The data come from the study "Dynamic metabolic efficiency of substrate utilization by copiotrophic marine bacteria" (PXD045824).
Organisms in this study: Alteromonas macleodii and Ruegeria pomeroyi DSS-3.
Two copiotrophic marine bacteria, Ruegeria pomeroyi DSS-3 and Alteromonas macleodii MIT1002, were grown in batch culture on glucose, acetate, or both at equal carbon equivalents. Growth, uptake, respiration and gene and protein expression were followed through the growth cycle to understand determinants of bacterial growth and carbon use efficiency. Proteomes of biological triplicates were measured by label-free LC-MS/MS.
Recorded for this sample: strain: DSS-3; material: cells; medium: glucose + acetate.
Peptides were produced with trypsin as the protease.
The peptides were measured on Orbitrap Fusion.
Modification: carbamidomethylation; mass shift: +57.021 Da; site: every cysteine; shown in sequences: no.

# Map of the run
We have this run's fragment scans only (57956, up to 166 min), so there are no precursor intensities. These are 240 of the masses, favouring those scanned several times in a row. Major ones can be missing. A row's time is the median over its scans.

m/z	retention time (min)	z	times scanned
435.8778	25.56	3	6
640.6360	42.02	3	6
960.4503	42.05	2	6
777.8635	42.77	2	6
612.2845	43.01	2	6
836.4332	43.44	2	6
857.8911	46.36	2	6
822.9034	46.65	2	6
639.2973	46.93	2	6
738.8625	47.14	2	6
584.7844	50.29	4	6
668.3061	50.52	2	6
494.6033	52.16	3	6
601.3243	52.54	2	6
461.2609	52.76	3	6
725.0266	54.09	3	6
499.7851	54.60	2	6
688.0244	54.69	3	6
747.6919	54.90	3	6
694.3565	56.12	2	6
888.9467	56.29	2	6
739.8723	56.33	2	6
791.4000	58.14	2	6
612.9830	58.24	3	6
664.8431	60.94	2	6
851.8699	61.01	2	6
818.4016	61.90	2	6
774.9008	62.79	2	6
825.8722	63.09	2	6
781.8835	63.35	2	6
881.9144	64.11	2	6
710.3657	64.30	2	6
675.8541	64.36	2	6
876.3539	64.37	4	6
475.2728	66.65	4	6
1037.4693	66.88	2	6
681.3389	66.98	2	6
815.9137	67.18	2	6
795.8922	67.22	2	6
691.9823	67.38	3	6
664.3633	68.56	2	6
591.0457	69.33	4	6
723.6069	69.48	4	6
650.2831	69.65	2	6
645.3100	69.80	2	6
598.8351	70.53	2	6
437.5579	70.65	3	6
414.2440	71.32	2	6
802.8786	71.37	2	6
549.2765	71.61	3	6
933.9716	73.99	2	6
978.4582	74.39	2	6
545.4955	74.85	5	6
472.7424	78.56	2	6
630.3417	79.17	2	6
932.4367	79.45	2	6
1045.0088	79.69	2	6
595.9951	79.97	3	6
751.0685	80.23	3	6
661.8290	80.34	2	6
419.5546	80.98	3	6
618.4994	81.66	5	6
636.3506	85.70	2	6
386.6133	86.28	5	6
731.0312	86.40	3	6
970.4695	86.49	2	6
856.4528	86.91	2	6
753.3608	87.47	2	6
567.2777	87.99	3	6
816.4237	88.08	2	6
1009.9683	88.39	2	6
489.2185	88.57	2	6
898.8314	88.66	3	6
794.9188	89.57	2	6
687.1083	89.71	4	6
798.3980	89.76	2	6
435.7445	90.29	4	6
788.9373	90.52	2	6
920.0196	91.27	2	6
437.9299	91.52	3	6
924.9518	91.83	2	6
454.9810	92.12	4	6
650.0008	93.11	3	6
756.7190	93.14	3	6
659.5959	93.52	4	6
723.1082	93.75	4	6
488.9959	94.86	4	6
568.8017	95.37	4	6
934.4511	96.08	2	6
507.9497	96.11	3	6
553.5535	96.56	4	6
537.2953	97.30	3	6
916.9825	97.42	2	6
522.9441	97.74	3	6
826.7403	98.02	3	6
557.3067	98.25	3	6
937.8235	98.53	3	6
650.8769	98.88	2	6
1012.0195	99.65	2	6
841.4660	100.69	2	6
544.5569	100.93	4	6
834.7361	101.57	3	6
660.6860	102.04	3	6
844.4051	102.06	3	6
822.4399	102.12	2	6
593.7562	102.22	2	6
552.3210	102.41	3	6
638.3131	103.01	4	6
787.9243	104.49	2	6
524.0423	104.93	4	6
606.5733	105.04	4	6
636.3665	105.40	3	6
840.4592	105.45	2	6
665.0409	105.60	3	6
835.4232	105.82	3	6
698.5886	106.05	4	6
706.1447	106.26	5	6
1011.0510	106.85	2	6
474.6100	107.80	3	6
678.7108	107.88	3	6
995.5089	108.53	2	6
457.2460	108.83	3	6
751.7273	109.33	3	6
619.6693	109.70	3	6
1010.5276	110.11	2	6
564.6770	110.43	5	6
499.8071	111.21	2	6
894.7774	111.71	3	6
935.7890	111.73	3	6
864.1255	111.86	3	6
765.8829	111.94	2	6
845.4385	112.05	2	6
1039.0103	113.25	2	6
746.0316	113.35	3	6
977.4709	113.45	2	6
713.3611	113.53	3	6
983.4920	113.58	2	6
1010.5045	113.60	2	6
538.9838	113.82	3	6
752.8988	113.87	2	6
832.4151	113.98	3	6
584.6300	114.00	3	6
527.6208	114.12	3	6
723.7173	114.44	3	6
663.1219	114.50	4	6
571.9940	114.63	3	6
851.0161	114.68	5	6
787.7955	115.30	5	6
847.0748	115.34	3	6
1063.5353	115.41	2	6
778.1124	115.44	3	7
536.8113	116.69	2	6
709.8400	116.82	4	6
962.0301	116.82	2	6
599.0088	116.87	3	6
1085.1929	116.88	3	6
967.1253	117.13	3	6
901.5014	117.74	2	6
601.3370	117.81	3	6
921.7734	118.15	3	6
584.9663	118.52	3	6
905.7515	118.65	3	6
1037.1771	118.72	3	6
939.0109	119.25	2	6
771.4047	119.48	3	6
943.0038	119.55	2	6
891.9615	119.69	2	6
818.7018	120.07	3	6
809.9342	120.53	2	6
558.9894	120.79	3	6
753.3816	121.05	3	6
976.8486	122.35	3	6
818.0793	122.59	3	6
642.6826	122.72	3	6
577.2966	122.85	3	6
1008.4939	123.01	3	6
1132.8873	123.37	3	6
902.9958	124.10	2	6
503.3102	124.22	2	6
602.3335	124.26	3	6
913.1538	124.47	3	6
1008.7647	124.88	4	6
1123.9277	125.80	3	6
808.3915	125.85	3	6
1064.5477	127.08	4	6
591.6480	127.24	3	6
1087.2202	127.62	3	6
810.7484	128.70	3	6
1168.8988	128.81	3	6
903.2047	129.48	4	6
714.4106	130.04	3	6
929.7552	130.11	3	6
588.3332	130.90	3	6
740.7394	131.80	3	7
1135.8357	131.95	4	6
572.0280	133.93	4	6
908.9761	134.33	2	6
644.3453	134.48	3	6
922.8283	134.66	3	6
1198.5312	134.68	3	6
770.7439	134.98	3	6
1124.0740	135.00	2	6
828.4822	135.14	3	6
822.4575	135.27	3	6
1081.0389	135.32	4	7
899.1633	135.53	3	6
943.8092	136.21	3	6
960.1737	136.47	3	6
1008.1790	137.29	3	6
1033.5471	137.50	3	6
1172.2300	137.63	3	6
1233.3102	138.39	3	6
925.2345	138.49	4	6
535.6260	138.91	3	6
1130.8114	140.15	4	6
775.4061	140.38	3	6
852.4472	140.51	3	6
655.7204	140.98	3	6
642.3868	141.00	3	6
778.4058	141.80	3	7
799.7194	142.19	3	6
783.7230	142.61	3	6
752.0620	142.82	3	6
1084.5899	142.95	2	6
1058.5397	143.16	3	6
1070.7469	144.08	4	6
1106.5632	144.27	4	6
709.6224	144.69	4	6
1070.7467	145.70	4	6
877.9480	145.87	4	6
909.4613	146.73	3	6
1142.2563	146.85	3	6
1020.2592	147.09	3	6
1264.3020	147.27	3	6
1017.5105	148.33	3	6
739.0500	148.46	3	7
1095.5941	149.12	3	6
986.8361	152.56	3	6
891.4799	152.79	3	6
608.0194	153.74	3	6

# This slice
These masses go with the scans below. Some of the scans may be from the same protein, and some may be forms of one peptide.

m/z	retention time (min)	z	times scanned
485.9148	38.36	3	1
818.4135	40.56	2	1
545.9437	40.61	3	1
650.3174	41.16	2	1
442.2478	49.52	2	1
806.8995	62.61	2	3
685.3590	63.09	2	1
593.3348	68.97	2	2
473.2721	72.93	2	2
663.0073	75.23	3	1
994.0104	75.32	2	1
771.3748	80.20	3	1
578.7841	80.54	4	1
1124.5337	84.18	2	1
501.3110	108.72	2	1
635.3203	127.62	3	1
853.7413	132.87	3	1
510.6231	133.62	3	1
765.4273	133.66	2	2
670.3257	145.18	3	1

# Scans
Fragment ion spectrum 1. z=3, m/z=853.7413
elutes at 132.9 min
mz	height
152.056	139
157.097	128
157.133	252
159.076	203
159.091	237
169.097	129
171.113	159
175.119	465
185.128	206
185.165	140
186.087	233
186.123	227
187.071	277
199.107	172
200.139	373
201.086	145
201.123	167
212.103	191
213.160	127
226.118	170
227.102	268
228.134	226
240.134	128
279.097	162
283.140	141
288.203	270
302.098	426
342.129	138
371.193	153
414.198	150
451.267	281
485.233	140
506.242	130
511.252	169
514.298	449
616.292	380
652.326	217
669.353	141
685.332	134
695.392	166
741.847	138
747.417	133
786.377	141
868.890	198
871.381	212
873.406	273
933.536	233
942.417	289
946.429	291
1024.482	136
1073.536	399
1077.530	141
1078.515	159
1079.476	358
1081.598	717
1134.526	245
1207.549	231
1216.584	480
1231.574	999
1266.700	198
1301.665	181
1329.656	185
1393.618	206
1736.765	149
Leading candidate: LGVGGQGVGVAEAAWQHAMAYAMER
Certainty: 90%
Protein: 3-methylmercaptopropionyl-CoA dehydrogenase (SPO0298, Q5LX82)
Fragment assignments: 159.091 = immonium W, 171.113 = b2, 175.119 = y1, 506.242 = y4, 871.381 = y7, 942.417 = y8, 946.429 = y17++, 1024.482 = y19++, 1079.476 = y9, 1207.549 = y10, 1393.618 = y11

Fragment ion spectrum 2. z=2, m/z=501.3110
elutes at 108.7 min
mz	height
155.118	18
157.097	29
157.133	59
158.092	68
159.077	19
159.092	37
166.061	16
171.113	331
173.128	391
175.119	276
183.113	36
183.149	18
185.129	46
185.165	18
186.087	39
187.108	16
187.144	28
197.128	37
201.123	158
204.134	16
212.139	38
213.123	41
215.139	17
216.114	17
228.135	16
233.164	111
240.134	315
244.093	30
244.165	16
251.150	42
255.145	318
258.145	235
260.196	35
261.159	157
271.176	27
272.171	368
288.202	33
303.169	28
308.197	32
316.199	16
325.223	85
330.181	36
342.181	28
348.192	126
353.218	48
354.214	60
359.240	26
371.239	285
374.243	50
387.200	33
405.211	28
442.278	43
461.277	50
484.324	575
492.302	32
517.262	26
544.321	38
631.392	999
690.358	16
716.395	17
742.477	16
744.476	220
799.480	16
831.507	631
Leading candidate: GISLFLVPR
Certainty: 99%
Protein: 3-methylmercaptopropionyl-CoA dehydrogenase (SPO0298, Q5LX82)
Fragment assignments: 158.092 = y1-NH3, 171.113 = b2, 173.128 = int. IS-CO, 175.119 = y1, 183.113 = int. IS-H2O, 197.128 = int. VP, 201.123 = int. IS, 233.164 = int. LF-CO, 240.134 = b3-H2O, 255.145 = y2-NH3, 258.145 = b3, 261.159 = int. LF, 272.171 = y2, 316.199 = y5++, 330.181 = int. SLF-H2O, 348.192 = int. SLF, 353.218 = b4-H2O, 354.214 = y3-NH3, 371.239 = y3, 374.243 = int. LFL, 461.277 = int. ISLF, 484.324 = y4, 492.302 = parent-H2O++, 744.476 = y6, 831.507 = y7

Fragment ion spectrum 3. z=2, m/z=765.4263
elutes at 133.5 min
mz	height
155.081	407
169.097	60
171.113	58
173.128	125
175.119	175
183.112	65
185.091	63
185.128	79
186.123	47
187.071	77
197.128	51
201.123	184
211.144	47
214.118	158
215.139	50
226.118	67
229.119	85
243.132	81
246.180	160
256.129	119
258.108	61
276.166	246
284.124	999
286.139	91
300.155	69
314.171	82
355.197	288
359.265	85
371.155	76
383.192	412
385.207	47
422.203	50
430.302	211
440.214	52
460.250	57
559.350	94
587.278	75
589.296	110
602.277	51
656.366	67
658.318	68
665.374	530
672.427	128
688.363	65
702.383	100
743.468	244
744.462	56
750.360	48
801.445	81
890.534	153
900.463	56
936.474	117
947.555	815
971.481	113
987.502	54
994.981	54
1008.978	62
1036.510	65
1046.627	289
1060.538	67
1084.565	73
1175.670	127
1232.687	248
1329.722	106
Leading candidate: LSPGEVGFALEALVK
Certainty: 90%
Protein: Serine protease, subtilase family (SPOA0205, Q5LL24)
Fragment assignments: 155.081 = int. PG, 173.128 = a2, 183.112 = b2-H2O, 185.091 = int. SP, 185.128 = int. AL, 187.071 = int. GE, 201.123 = b2, 215.139 = int. LE-CO, 229.119 = int. EV, 243.132 = int. LE, 246.180 = y2, 284.124 = int. PGE, 286.139 = int. GEV, 314.171 = int. ALE, 355.197 = b4, 359.265 = y3, 371.155 = int. SPGE, 383.192 = int. PGEV, 385.207 = int. ALEA, 430.302 = y4, 440.214 = int. PGEVG, 559.350 = y5, 587.278 = int. PGEVGF, 656.366 = y13-H2O++, 665.374 = y13++, 672.427 = y6, 743.468 = y7, 890.534 = y8, 947.555 = y9, 1046.627 = y10, 1175.670 = y11, 1232.687 = y12

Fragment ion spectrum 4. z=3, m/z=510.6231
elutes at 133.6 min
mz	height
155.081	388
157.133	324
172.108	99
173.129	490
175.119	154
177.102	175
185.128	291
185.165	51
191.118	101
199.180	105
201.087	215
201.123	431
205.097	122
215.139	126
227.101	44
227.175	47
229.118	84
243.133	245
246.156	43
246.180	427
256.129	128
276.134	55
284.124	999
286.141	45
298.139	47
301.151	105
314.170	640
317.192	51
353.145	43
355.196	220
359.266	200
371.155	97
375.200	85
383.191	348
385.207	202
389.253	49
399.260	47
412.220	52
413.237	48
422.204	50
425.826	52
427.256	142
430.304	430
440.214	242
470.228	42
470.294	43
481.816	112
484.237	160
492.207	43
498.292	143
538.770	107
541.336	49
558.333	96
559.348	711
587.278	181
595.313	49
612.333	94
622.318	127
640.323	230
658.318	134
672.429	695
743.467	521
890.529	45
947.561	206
Same neutral mass as scan 3, at another charge and at about the same time. Recurring here: scan 3's y2, y3, y4, y5, y6, y7, y8 and y9.
Leading candidate: LSPGEVGFALEALVK
Certainty: 99%
Protein: Serine protease, subtilase family (SPOA0205, Q5LL24)
Fragment assignments: 155.081 = int. PG, 157.133 = int. AL-CO, 173.129 = a2, 177.102 = int. GF-CO, 185.128 = int. AL, 201.087 = int. EA, 201.123 = b2, 205.097 = int. GF, 215.139 = int. LE-CO, 229.118 = int. EV, 243.133 = int. LE, 246.180 = y2, 276.134 = int. GFA, 284.124 = int. PGE, 286.141 = int. GEV, 314.170 = int. ALE, 355.196 = b4, 359.266 = y3, 371.155 = int. SPGE, 375.200 = int. VGFA, 383.191 = int. PGEV, 385.207 = int. ALEA, 413.237 = int. EALV, 427.256 = int. LEAL, 430.304 = y4, 440.214 = int. PGEVG, 484.237 = b5, 541.336 = y5-H2O, 559.348 = y5, 587.278 = int. PGEVGF, 612.333 = a7, 622.318 = b7-H2O, 640.323 = b7, 672.429 = y6, 743.467 = y7, 890.529 = y8, 947.561 = y9

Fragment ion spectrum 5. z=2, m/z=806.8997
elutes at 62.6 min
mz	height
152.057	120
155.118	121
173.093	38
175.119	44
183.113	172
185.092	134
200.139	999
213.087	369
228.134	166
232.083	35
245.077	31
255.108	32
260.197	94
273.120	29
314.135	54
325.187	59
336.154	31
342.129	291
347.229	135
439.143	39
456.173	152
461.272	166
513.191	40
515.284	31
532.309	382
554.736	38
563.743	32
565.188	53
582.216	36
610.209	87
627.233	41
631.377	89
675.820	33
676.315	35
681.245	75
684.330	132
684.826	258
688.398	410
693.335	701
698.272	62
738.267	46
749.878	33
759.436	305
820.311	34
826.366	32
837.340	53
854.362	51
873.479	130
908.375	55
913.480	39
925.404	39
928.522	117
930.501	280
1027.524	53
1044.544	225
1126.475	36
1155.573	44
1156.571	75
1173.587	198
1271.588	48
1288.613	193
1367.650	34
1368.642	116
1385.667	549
Leading candidate: NLPDENGNAGVANSLK
Certainty: 99%
Protein: 3-methylmercaptopropionyl-CoA dehydrogenase (SPO0298, Q5LX82)
Fragment assignments: 185.092 = int. PD-CO, 200.139 = a2, 213.087 = int. PD, 228.134 = b2, 245.077 = int. DE, 255.108 = int. ANS-H2O, 260.197 = y2, 273.120 = int. ANS, 325.187 = b3, 342.129 = int. PDE, 347.229 = y3, 456.173 = int. PDEN, 461.272 = y4, 513.191 = int. PDENG, 515.284 = y5-NH3, 532.309 = y5, 627.233 = int. PDENGN, 631.377 = y6, 684.330 = y14-H2O++, 684.826 = y14-NH3++, 688.398 = y7, 693.335 = y14++, 749.878 = y15++, 759.436 = y8, 826.366 = a8, 837.340 = b8-NH3, 854.362 = b8, 873.479 = y9, 908.375 = b9-NH3, 913.480 = y10-NH3, 925.404 = b9, 930.501 = y10, 1027.524 = y11-NH3, 1044.544 = y11, 1155.573 = y12-H2O, 1173.587 = y12, 1271.588 = y13-NH3, 1288.613 = y13, 1367.650 = y14-H2O, 1368.642 = y14-NH3, 1385.667 = y14

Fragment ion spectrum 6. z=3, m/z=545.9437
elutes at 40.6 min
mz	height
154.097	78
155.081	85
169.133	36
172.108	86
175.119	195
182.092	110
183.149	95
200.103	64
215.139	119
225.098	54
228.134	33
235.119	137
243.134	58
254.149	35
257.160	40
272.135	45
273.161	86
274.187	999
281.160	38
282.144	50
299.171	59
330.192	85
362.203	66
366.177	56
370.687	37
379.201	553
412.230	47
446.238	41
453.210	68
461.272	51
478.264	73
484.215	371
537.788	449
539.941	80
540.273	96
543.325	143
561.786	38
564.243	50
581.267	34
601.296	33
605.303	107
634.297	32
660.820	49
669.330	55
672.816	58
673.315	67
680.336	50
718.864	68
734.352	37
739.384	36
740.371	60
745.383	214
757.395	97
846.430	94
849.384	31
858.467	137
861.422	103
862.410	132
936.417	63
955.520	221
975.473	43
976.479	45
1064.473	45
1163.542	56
Leading candidate: QAVQSHLDPDRDVR
Certainty: 99%
Protein: Serine protease, subtilase family (SPOA0205, Q5LL24)
Fragment assignments: 172.108 = a2, 175.119 = y1, 182.092 = b2-H2O, 200.103 = b2, 225.098 = int. SH, 228.134 = int. VQ, 257.160 = y2-NH3, 272.135 = int. DR, 273.161 = y4++, 274.187 = y2, 281.160 = b3-H2O, 282.144 = b3-NH3, 299.171 = b3, 366.177 = int. HLD, 370.687 = y6-NH3++, 379.201 = y6++, 453.210 = int. SHLD, 484.215 = int. DPDR, 539.941 = parent-H2O+++, 540.273 = parent-NH3+++, 561.786 = y9++, 605.303 = y10++, 634.297 = b6-NH3, 660.820 = y11-NH3++, 669.330 = y11++, 672.816 = b12-H2O++, 673.315 = b12-NH3++, 718.864 = y12++, 739.384 = y6-H2O, 740.371 = y6-NH3, 745.383 = y13-H2O++, 757.395 = y6, 861.422 = b8-H2O, 862.410 = b8-NH3, 976.479 = b9

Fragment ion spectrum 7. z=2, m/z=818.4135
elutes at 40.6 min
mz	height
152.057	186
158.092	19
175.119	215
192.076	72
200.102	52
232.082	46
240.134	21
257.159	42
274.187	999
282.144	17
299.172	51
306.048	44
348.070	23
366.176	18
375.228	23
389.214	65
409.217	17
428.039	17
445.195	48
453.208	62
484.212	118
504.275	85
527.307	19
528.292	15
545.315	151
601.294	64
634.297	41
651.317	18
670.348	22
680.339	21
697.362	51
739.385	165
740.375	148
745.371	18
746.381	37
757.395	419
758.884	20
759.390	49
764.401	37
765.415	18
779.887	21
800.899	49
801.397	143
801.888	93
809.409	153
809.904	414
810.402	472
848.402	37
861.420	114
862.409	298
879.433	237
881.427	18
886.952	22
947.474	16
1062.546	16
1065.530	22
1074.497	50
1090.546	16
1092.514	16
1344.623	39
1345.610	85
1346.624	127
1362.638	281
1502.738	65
The same neutral mass as scan 6, at another charge and at about the same time. Recurring here: scan 6's b2, b3, y1, y2 and y6.
Leading candidate: QAVQSHLDPDRDVR
Certainty: 99%
Protein: Serine protease, subtilase family (SPOA0205, Q5LL24)
Fragment assignments: 158.092 = y1-NH3, 175.119 = y1, 200.102 = b2, 257.159 = y2-NH3, 274.187 = y2, 282.144 = b3-NH3, 299.172 = b3, 366.176 = int. HLD, 389.214 = y3, 409.217 = b4-H2O, 453.208 = int. SHLD, 484.212 = int. DPDR, 527.307 = y4-H2O, 528.292 = y4-NH3, 545.315 = y4, 634.297 = b6-NH3, 651.317 = b6, 739.385 = y6-H2O, 740.375 = y6-NH3, 745.371 = y13-H2O++, 757.395 = y6, 764.401 = b7, 809.409 = parent-H2O++, 809.904 = parent-NH3++, 810.402 = parent-NH3++ isotope, 861.420 = b8-H2O, 862.409 = b8-NH3, 879.433 = b8, 1344.623 = b12-H2O, 1345.610 = b12-NH3, 1346.624 = b12-NH3 isotope, 1362.638 = b12

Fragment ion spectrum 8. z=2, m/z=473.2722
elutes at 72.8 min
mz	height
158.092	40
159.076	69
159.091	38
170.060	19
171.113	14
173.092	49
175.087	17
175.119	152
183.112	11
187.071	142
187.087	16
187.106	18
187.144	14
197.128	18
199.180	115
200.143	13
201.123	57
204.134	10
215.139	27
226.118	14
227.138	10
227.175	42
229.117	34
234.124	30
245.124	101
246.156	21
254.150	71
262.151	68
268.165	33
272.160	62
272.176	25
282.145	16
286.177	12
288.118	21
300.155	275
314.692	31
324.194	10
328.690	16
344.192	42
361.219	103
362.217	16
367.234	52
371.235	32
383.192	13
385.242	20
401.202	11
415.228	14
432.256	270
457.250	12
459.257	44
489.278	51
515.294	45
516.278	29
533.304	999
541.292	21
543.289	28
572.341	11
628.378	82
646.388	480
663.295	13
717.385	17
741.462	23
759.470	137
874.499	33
Leading candidate: ADLLTAVSR
Certainty: 99%
Protein: Serine protease, subtilase family (SPOA0205, Q5LL24)
Fragment assignments: 158.092 = y1-NH3, 159.076 = a2, 171.113 = int. AV, 173.092 = int. TA, 175.119 = y1, 187.071 = b2, 187.106 = int. VS, 187.144 = int. LT-CO, 197.128 = int. LT-H2O, 199.180 = int. LL-CO, 201.123 = int. DL-CO, 215.139 = int. LT, 227.175 = int. LL, 229.117 = int. DL, 245.124 = y2-NH3, 262.151 = y2, 268.165 = int. LTA-H2O, 272.160 = a3, 282.145 = b3-H2O, 286.177 = int. LTA, 300.155 = b3, 314.692 = y6-H2O++, 344.192 = y3-NH3, 361.219 = y3, 371.235 = y7-H2O++, 385.242 = int. LTAV, 415.228 = y4-NH3, 432.256 = y4, 515.294 = y5-H2O, 516.278 = y5-NH3, 533.304 = y5, 628.378 = y6-H2O, 646.388 = y6, 741.462 = y7-H2O, 759.470 = y7, 874.499 = y8

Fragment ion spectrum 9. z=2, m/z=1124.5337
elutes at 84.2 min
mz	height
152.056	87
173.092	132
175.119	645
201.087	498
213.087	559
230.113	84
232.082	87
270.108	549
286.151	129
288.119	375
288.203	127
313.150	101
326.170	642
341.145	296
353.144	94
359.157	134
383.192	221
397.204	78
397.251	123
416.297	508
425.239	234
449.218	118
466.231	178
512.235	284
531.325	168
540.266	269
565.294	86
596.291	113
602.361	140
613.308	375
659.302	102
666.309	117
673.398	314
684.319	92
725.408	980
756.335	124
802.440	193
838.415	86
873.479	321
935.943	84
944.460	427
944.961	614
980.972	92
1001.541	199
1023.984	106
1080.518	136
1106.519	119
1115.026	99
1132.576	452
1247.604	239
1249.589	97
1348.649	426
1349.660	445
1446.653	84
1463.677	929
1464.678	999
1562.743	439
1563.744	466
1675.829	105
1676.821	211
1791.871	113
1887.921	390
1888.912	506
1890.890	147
Leading candidate: AESAPDLVDTDMQAEAADKIR picked at isotope +2
Certainty: 99%
Protein: Serine protease, subtilase family (SPOA0205, Q5LL24)
Fragment assignments: 173.092 = a2, 175.119 = y1, 201.087 = b2, 213.087 = int. PD, 270.108 = b3-H2O, 288.119 = b3, 288.203 = y2, 326.170 = int. PDL, 341.145 = b4-H2O, 359.157 = b4, 416.297 = y3, 425.239 = int. PDLV, 531.325 = y4, 540.266 = int. PDLVD, 602.361 = y5, 666.309 = b7-H2O, 673.398 = y6, 684.319 = b7, 802.440 = y7, 838.415 = y15++, 873.479 = y8, 935.943 = y17-NH3++, 944.460 = y17++, 944.961 = y17++ isotope, 1001.541 = y9, 1115.026 = parent-NH3++, 1132.576 = y10, 1247.604 = y11, 1348.649 = y12, 1349.660 = y12 isotope, 1446.653 = y13-NH3, 1463.677 = y13, 1464.678 = y13 isotope, 1562.743 = y14, 1563.744 = y14 isotope, 1675.829 = y15, 1676.821 = y15 isotope, 1887.921 = y17, 1888.912 = y17 isotope

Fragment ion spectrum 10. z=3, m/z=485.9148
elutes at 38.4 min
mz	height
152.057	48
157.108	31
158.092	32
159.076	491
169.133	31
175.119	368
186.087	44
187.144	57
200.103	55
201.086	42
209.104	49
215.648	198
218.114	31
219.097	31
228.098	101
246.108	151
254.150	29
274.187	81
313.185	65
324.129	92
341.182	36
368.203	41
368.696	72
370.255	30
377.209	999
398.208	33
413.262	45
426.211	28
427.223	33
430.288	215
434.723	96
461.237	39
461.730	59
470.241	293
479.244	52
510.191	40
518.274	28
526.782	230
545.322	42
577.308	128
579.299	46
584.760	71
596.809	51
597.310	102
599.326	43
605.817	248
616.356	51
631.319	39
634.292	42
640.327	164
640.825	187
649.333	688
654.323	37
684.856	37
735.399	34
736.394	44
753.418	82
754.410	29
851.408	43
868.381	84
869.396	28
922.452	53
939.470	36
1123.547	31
Leading candidate: SASGTIADHADVRR
Certainty: 99%
Protein: 3-methylmercaptopropionyl-CoA dehydrogenase (SPO0298, Q5LX82)
Fragment assignments: 157.108 = y1-H2O, 158.092 = y1-NH3, 159.076 = b2, 175.119 = y1, 209.104 = int. HA, 215.648 = y3++, 218.114 = a3, 228.098 = b3-H2O, 246.108 = b3, 324.129 = int. ADH, 368.203 = y6-H2O++, 368.696 = y6-NH3++, 377.209 = y6++, 413.262 = y3-NH3, 426.211 = y7-NH3++, 430.288 = y3, 434.723 = y7++, 461.237 = y8-H2O++, 461.730 = y8-NH3++, 470.241 = y8++, 518.274 = y9-NH3++, 526.782 = y9++, 577.308 = y10++, 596.809 = y11-H2O++, 597.310 = y11-NH3++, 599.326 = y5-NH3, 605.817 = y11++, 616.356 = y5, 640.327 = y12-H2O++, 640.825 = y12-NH3++, 649.333 = y12++, 684.856 = y13++, 735.399 = y6-H2O, 753.418 = y6, 851.408 = y7-NH3, 922.452 = y8-NH3, 939.470 = y8

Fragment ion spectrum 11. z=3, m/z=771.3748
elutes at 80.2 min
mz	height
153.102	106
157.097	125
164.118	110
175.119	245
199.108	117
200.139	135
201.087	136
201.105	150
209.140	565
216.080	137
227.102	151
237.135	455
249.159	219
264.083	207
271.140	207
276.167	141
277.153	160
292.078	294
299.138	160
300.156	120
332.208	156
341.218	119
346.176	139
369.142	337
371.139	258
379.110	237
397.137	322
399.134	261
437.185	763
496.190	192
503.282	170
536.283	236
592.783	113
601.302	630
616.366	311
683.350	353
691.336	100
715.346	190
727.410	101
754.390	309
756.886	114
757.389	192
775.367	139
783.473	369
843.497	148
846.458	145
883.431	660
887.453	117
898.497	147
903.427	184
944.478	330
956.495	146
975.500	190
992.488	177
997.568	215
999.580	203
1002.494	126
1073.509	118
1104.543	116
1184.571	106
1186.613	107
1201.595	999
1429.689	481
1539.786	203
Leading candidate: HVIDAFAEPMPEENGQRPFK
Certainty: 90%
Protein: Serine protease, subtilase family (SPOA0205, Q5LL24)
Fragment assignments: 209.140 = a2, 237.135 = b2, 277.153 = y2-NH3, 300.156 = int. IDA, 332.208 = b3-H2O, 536.283 = b5, 592.783 = y10-NH3++, 601.302 = y10++, 683.350 = b6, 715.346 = y12++, 754.390 = b7, 846.458 = y7, 883.431 = b8, 975.500 = y8, 1104.543 = y9, 1184.571 = y10-NH3, 1201.595 = y10, 1429.689 = y12

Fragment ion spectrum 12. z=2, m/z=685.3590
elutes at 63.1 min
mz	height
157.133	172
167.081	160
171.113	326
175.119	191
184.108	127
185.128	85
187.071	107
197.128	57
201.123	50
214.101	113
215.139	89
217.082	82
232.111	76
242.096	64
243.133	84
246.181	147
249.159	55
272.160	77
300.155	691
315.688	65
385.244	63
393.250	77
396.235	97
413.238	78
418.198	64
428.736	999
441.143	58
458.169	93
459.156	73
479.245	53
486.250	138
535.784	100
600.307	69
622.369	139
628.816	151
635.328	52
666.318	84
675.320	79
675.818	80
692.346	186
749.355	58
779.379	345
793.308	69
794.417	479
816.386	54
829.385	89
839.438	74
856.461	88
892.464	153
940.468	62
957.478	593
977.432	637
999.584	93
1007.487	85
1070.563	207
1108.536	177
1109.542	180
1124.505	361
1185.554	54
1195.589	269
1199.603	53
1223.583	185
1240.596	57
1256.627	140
Leading candidate: LGELYGDRYGVK
Certainty: 99%
Protein: Serine protease, subtilase family (SPOA0205, Q5LL24)
Fragment assignments: 171.113 = b2, 246.181 = y2, 272.160 = a3, 300.155 = b3, 385.244 = a4, 413.238 = b4, 479.245 = y8++, 535.784 = y9++, 600.307 = y10++, 622.369 = y5, 628.816 = y11++, 794.417 = y7, 957.478 = y8, 1070.563 = y9, 1199.603 = y10, 1256.627 = y11
Apparently also in the isolation window: QMTDLSGGQFQR (2+, m/z 684.32): 175.119 = y1, 635.328 = y5, 692.346 = y6, 779.379 = y7, 892.464 = y8, 1007.487 = y9, 1108.536 = y10

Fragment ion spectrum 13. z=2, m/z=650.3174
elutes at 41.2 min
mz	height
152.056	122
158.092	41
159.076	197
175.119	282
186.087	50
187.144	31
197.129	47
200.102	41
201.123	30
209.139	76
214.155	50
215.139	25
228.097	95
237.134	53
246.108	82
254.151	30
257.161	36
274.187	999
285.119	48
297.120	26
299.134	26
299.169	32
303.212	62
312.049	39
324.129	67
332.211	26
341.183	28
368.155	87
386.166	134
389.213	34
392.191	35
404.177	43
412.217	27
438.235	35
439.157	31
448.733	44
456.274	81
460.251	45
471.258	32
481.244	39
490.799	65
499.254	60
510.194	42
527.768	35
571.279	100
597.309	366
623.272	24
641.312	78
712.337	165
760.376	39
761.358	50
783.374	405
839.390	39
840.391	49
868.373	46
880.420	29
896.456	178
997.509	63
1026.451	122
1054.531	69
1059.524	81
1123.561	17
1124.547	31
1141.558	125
Compared with scan 10, the neutral mass is about 156.10 Da lighter. Shared peaks include that scan's b2, b3 and y1. Shifted by that mass, divided by the ion's charge: scan 10's y3 to 274.187 (y2 here), y5 to 460.251 (y4 here), y6 to 597.309 (y5 here), y8 to 783.374 (y7 here), y8++ to 392.191 (y7++ here).
Leading candidate: SASGTIADHADVR
Certainty: 99%
Protein: 3-methylmercaptopropionyl-CoA dehydrogenase (SPO0298, Q5LX82)
Fragment assignments: 158.092 = y1-NH3, 159.076 = b2, 175.119 = y1, 187.144 = int. TI-CO, 197.129 = int. TI-H2O, 215.139 = int. TI, 228.097 = b3-H2O, 246.108 = b3, 257.161 = y2-NH3, 274.187 = y2, 285.119 = b4-H2O, 324.129 = int. ADH, 386.166 = b5-H2O, 389.213 = y3, 392.191 = y7++, 404.177 = b5, 439.157 = int. DHAD, 448.733 = y8++, 460.251 = y4, 499.254 = y9++, 527.768 = y10++, 571.279 = y11++, 597.309 = y5, 641.312 = parent-H2O++, 712.337 = y6, 783.374 = y7, 840.391 = b9, 896.456 = y8, 997.509 = y9, 1026.451 = b11, 1054.531 = y10, 1141.558 = y11

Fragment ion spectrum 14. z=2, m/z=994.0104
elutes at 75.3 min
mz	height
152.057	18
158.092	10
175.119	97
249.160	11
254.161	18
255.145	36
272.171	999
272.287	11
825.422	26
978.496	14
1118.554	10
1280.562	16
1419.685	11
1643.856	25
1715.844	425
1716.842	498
Leading candidate: YISPGMIEARPGAVTGDPR
Certainty: 60%
Next best: another sequence or form 40%
Protein: Serine protease, subtilase family (SPOA0205, Q5LL24), if the peptide is right
Fragment assignments: 158.092 = y1-NH3, 175.119 = y1, 249.160 = a2, 254.161 = y2-H2O, 255.145 = y2-NH3, 272.171 = y2, 1118.554 = b10, 1715.844 = b17, 1716.842 = b17 isotope

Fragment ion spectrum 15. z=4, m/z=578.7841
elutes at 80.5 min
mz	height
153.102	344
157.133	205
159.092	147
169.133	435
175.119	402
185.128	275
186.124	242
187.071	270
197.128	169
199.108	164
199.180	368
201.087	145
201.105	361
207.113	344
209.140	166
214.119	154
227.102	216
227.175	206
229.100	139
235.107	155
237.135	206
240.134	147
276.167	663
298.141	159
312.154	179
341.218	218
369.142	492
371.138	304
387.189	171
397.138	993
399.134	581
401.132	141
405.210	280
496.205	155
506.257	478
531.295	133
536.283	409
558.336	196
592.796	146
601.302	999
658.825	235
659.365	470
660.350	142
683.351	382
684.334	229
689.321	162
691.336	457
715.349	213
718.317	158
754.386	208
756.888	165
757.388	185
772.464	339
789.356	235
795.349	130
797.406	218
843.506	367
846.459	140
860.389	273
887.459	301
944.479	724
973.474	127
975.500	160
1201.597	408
Same neutral mass as scan 11, at another charge and at about the same time. Shared peaks include scan 11's b5, b6, b7, y7, y8, y10, y10++ and y12++.
Leading candidate: HVIDAFAEPMPEENGQRPFK
Certainty: 90%
Protein: Serine protease, subtilase family (SPOA0205, Q5LL24)
Fragment assignments: 209.140 = a2, 237.135 = b2, 536.283 = b5, 601.302 = y10++, 683.351 = b6, 715.349 = y12++, 754.386 = b7, 846.459 = y7, 975.500 = y8, 1201.597 = y10

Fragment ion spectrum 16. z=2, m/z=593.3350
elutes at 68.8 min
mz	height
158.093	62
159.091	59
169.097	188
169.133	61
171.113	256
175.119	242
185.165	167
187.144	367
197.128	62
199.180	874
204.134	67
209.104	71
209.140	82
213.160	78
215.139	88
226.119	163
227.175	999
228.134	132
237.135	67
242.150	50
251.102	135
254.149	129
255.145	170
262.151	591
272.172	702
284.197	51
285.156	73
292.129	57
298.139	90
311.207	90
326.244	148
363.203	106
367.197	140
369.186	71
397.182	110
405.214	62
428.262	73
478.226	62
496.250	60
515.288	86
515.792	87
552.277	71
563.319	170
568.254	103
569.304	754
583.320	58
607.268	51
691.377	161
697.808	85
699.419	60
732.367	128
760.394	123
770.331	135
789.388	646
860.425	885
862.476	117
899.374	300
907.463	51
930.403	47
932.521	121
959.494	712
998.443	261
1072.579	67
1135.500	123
Leading candidate: ILVAGYPAEPR
Certainty: 99%
Protein: Serine protease, subtilase family (SPOA0205, Q5LL24)
Fragment assignments: 158.093 = y1-NH3, 169.097 = int. PA, 175.119 = y1, 185.165 = int. LV-CO, 199.180 = a2, 213.160 = int. LV, 227.175 = b2, 228.134 = int. VAG, 255.145 = y2-NH3, 272.172 = y2, 284.197 = int. LVA, 285.156 = y5++, 292.129 = int. AGY, 298.139 = int. PAE, 326.244 = b3, 552.277 = y5-NH3, 569.304 = y5, 732.367 = y6, 789.388 = y7, 860.425 = y8, 959.494 = y9, 1072.579 = y10
Apparently also in the isolation window: GITISTAHVEYETDSR (3+, m/z 593.62): 171.113 = b2, 262.151 = y2, 478.226 = y4, 607.268 = y5, 770.331 = y6, 899.374 = y7, 998.443 = y8, 1135.500 = y9

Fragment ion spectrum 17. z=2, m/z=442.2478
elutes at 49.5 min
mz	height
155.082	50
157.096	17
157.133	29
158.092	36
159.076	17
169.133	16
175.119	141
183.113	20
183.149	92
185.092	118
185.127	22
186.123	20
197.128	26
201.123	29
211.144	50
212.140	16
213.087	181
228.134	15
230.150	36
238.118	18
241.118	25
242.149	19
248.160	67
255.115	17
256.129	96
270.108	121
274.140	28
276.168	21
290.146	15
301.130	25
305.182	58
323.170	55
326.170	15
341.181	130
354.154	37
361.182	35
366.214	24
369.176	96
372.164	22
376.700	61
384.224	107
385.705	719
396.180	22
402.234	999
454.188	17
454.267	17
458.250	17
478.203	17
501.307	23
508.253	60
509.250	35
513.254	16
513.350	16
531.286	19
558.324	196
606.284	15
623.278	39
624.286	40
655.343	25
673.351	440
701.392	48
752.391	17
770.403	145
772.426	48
Leading candidate: LPDGVPGTK
Certainty: 99%
Protein: 3-methylmercaptopropionyl-CoA dehydrogenase (SPO0298, Q5LX82)
Fragment assignments: 155.082 = int. PG, 157.096 = int. GV, 159.076 = int. GT, 169.133 = int. VP-CO, 183.149 = a2, 185.092 = int. PD-CO, 197.128 = int. VP, 211.144 = b2, 213.087 = int. PD, 230.150 = y2-H2O, 238.118 = int. PGT-H2O, 242.149 = y5-H2O++, 248.160 = y2, 256.129 = int. PGT, 270.108 = int. PDG, 305.182 = y3, 326.170 = b3, 369.176 = int. PDGV, 376.700 = y8-H2O++, 384.224 = y4-H2O, 385.705 = y8++, 402.234 = y4, 501.307 = y5, 558.324 = y6, 655.343 = y7-H2O, 673.351 = y7, 752.391 = y8-H2O, 770.403 = y8

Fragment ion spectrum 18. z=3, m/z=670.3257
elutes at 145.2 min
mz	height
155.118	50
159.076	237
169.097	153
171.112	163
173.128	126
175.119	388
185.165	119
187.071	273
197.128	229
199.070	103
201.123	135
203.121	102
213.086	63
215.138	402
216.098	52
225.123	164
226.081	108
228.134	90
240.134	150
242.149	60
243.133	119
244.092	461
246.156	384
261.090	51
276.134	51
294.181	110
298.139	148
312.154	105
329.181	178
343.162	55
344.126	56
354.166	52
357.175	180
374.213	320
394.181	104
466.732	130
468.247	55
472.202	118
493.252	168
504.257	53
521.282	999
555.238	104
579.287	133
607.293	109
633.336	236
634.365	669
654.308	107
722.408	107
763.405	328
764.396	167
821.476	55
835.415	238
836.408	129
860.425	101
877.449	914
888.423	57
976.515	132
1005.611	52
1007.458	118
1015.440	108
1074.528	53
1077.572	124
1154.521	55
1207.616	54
Leading candidate: GEGLDTVMETVNELFQAR
Certainty: 99%
Protein: Serine protease, subtilase family (SPOA0205, Q5LL24)
Fragment assignments: 159.076 = a2, 171.112 = int. GL, 173.128 = int. TV-CO, 175.119 = y1, 187.071 = b2, 201.123 = int. TV, 215.138 = int. EL-CO, 216.098 = a3, 225.123 = int. EL-H2O, 226.081 = b3-H2O, 243.133 = int. EL, 244.092 = b3, 246.156 = y2, 261.090 = int. ME, 276.134 = int. FQ, 329.181 = a4, 343.162 = int. VNE, 357.175 = b4, 374.213 = y3, 472.202 = b5, 504.257 = y4-NH3, 521.282 = y4, 555.238 = b6-H2O, 634.365 = y5, 654.308 = b7-H2O, 763.405 = y6, 860.425 = y7-NH3, 877.449 = y7, 976.515 = y8, 1015.440 = b10-H2O, 1077.572 = y9

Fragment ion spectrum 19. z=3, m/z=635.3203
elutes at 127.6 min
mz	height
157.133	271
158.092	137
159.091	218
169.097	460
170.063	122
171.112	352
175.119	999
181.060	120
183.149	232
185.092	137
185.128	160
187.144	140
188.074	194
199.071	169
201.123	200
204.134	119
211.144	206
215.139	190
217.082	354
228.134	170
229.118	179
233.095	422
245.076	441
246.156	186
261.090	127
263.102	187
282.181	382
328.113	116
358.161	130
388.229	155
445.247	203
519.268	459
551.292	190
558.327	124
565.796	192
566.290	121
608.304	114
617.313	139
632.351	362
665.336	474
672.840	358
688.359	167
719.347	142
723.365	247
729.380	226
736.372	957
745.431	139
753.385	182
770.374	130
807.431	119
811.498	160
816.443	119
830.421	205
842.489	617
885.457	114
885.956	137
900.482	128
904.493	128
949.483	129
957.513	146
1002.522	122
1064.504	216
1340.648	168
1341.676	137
Leading candidate: VQADGSELFDPLLGTWR
Certainty: 90%
Protein: Serine protease, subtilase family (SPOA0205, Q5LL24)
Fragment assignments: 158.092 = y1-NH3, 159.091 = immonium W, 175.119 = y1, 228.134 = b2, 519.268 = y4, 632.351 = y5, 745.431 = y6, 842.489 = y7, 957.513 = y8

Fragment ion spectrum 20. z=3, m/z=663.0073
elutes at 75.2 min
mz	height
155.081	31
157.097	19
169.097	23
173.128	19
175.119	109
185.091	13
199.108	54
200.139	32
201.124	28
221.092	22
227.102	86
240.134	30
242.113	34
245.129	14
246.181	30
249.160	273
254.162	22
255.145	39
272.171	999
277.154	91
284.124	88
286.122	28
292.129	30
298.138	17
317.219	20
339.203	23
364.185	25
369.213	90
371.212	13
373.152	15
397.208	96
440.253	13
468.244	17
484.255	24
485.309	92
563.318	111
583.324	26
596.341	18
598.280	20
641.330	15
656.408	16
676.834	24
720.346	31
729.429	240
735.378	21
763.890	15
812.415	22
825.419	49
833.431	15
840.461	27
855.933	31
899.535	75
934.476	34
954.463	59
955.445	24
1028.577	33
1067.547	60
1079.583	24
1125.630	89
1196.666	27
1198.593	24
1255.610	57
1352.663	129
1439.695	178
Leading candidate: YISPGMIEARPGAVTGDPR
Certainty: 90%
Protein: Serine protease, subtilase family (SPOA0205, Q5LL24)
Fragment assignments: 155.081 = int. PG, 157.097 = int. SP-CO, 173.128 = int. IS-CO, 175.119 = y1, 185.091 = int. SP, 201.124 = int. IS, 242.113 = int. SPG, 249.160 = a2, 254.162 = y2-H2O, 255.145 = y2-NH3, 272.171 = y2, 277.154 = b2, 286.122 = int. PGM, 364.185 = b3, 373.152 = int. SPGM, 735.378 = y14++, 763.890 = y15++, 812.415 = y16++, 855.933 = y17++, 1198.593 = b11-NH3, 1255.610 = b12-NH3
Apparently also in the isolation window: KAPEGLPFPAAVK (2+, m/z 662.88): 200.139 = b2, 246.181 = y2, 317.219 = y3, 485.309 = y5, 596.341 = b6, 729.429 = y7, 840.461 = b8, 899.535 = y9, 1028.577 = y10, 1079.583 = b11, 1125.630 = y11, 1196.666 = y12

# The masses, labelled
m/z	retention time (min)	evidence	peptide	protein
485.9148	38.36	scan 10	SASGTIADHADVRR	3-methylmercaptopropionyl-CoA dehydrogenase (Q5LX82)
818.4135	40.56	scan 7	QAVQSHLDPDRDVR	Serine protease, subtilase family (Q5LL24)
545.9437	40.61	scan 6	QAVQSHLDPDRDVR	Serine protease, subtilase family (Q5LL24)
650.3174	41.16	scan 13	SASGTIADHADVR	3-methylmercaptopropionyl-CoA dehydrogenase (Q5LX82)
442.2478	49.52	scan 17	LPDGVPGTK	3-methylmercaptopropionyl-CoA dehydrogenase (Q5LX82)
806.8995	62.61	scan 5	NLPDENGNAGVANSLK	3-methylmercaptopropionyl-CoA dehydrogenase (Q5LX82)
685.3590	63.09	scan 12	LGELYGDRYGVK	Serine protease, subtilase family (Q5LL24)
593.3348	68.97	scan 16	ILVAGYPAEPR	Serine protease, subtilase family (Q5LL24)
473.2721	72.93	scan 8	ADLLTAVSR	Serine protease, subtilase family (Q5LL24)
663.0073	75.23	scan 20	YISPGMIEARPGAVTGDPR	Serine protease, subtilase family (Q5LL24)
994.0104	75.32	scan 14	YISPGMIEARPGAVTGDPR (uncertain)	Serine protease, subtilase family (Q5LL24), if the peptide is right
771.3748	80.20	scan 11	HVIDAFAEPMPEENGQRPFK	Serine protease, subtilase family (Q5LL24)
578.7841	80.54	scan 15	HVIDAFAEPMPEENGQRPFK	Serine protease, subtilase family (Q5LL24)
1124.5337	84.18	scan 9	AESAPDLVDTDMQAEAADKIR picked at isotope +2	Serine protease, subtilase family (Q5LL24)
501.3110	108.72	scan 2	GISLFLVPR	3-methylmercaptopropionyl-CoA dehydrogenase (Q5LX82)
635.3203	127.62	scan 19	VQADGSELFDPLLGTWR	Serine protease, subtilase family (Q5LL24)
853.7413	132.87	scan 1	LGVGGQGVGVAEAAWQHAMAYAMER	3-methylmercaptopropionyl-CoA dehydrogenase (Q5LX82)
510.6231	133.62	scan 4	LSPGEVGFALEALVK	Serine protease, subtilase family (Q5LL24)
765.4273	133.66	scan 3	LSPGEVGFALEALVK	Serine protease, subtilase family (Q5LL24)
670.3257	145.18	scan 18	GEGLDTVMETVNELFQAR	Serine protease, subtilase family (Q5LL24)

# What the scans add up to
- Scans 1, 2, 5, 10, 13 and 17: 6 peptides of 3-methylmercaptopropionyl-CoA dehydrogenase (SPO0298, Q5LX82). These scans cover residues 215-248, 295-319 and 324-337 of its 567 residues.
- Scans 3, 4, 6, 7, 8, 9, 11, 12, 15, 16, 18, 19 and 20: 10 peptides of Serine protease, subtilase family (SPOA0205, Q5LL24). These scans cover residues 557-624, 633-658, 697-716, 793-803 and 824-854 of its 921 residues. Scan 14 may belong here too.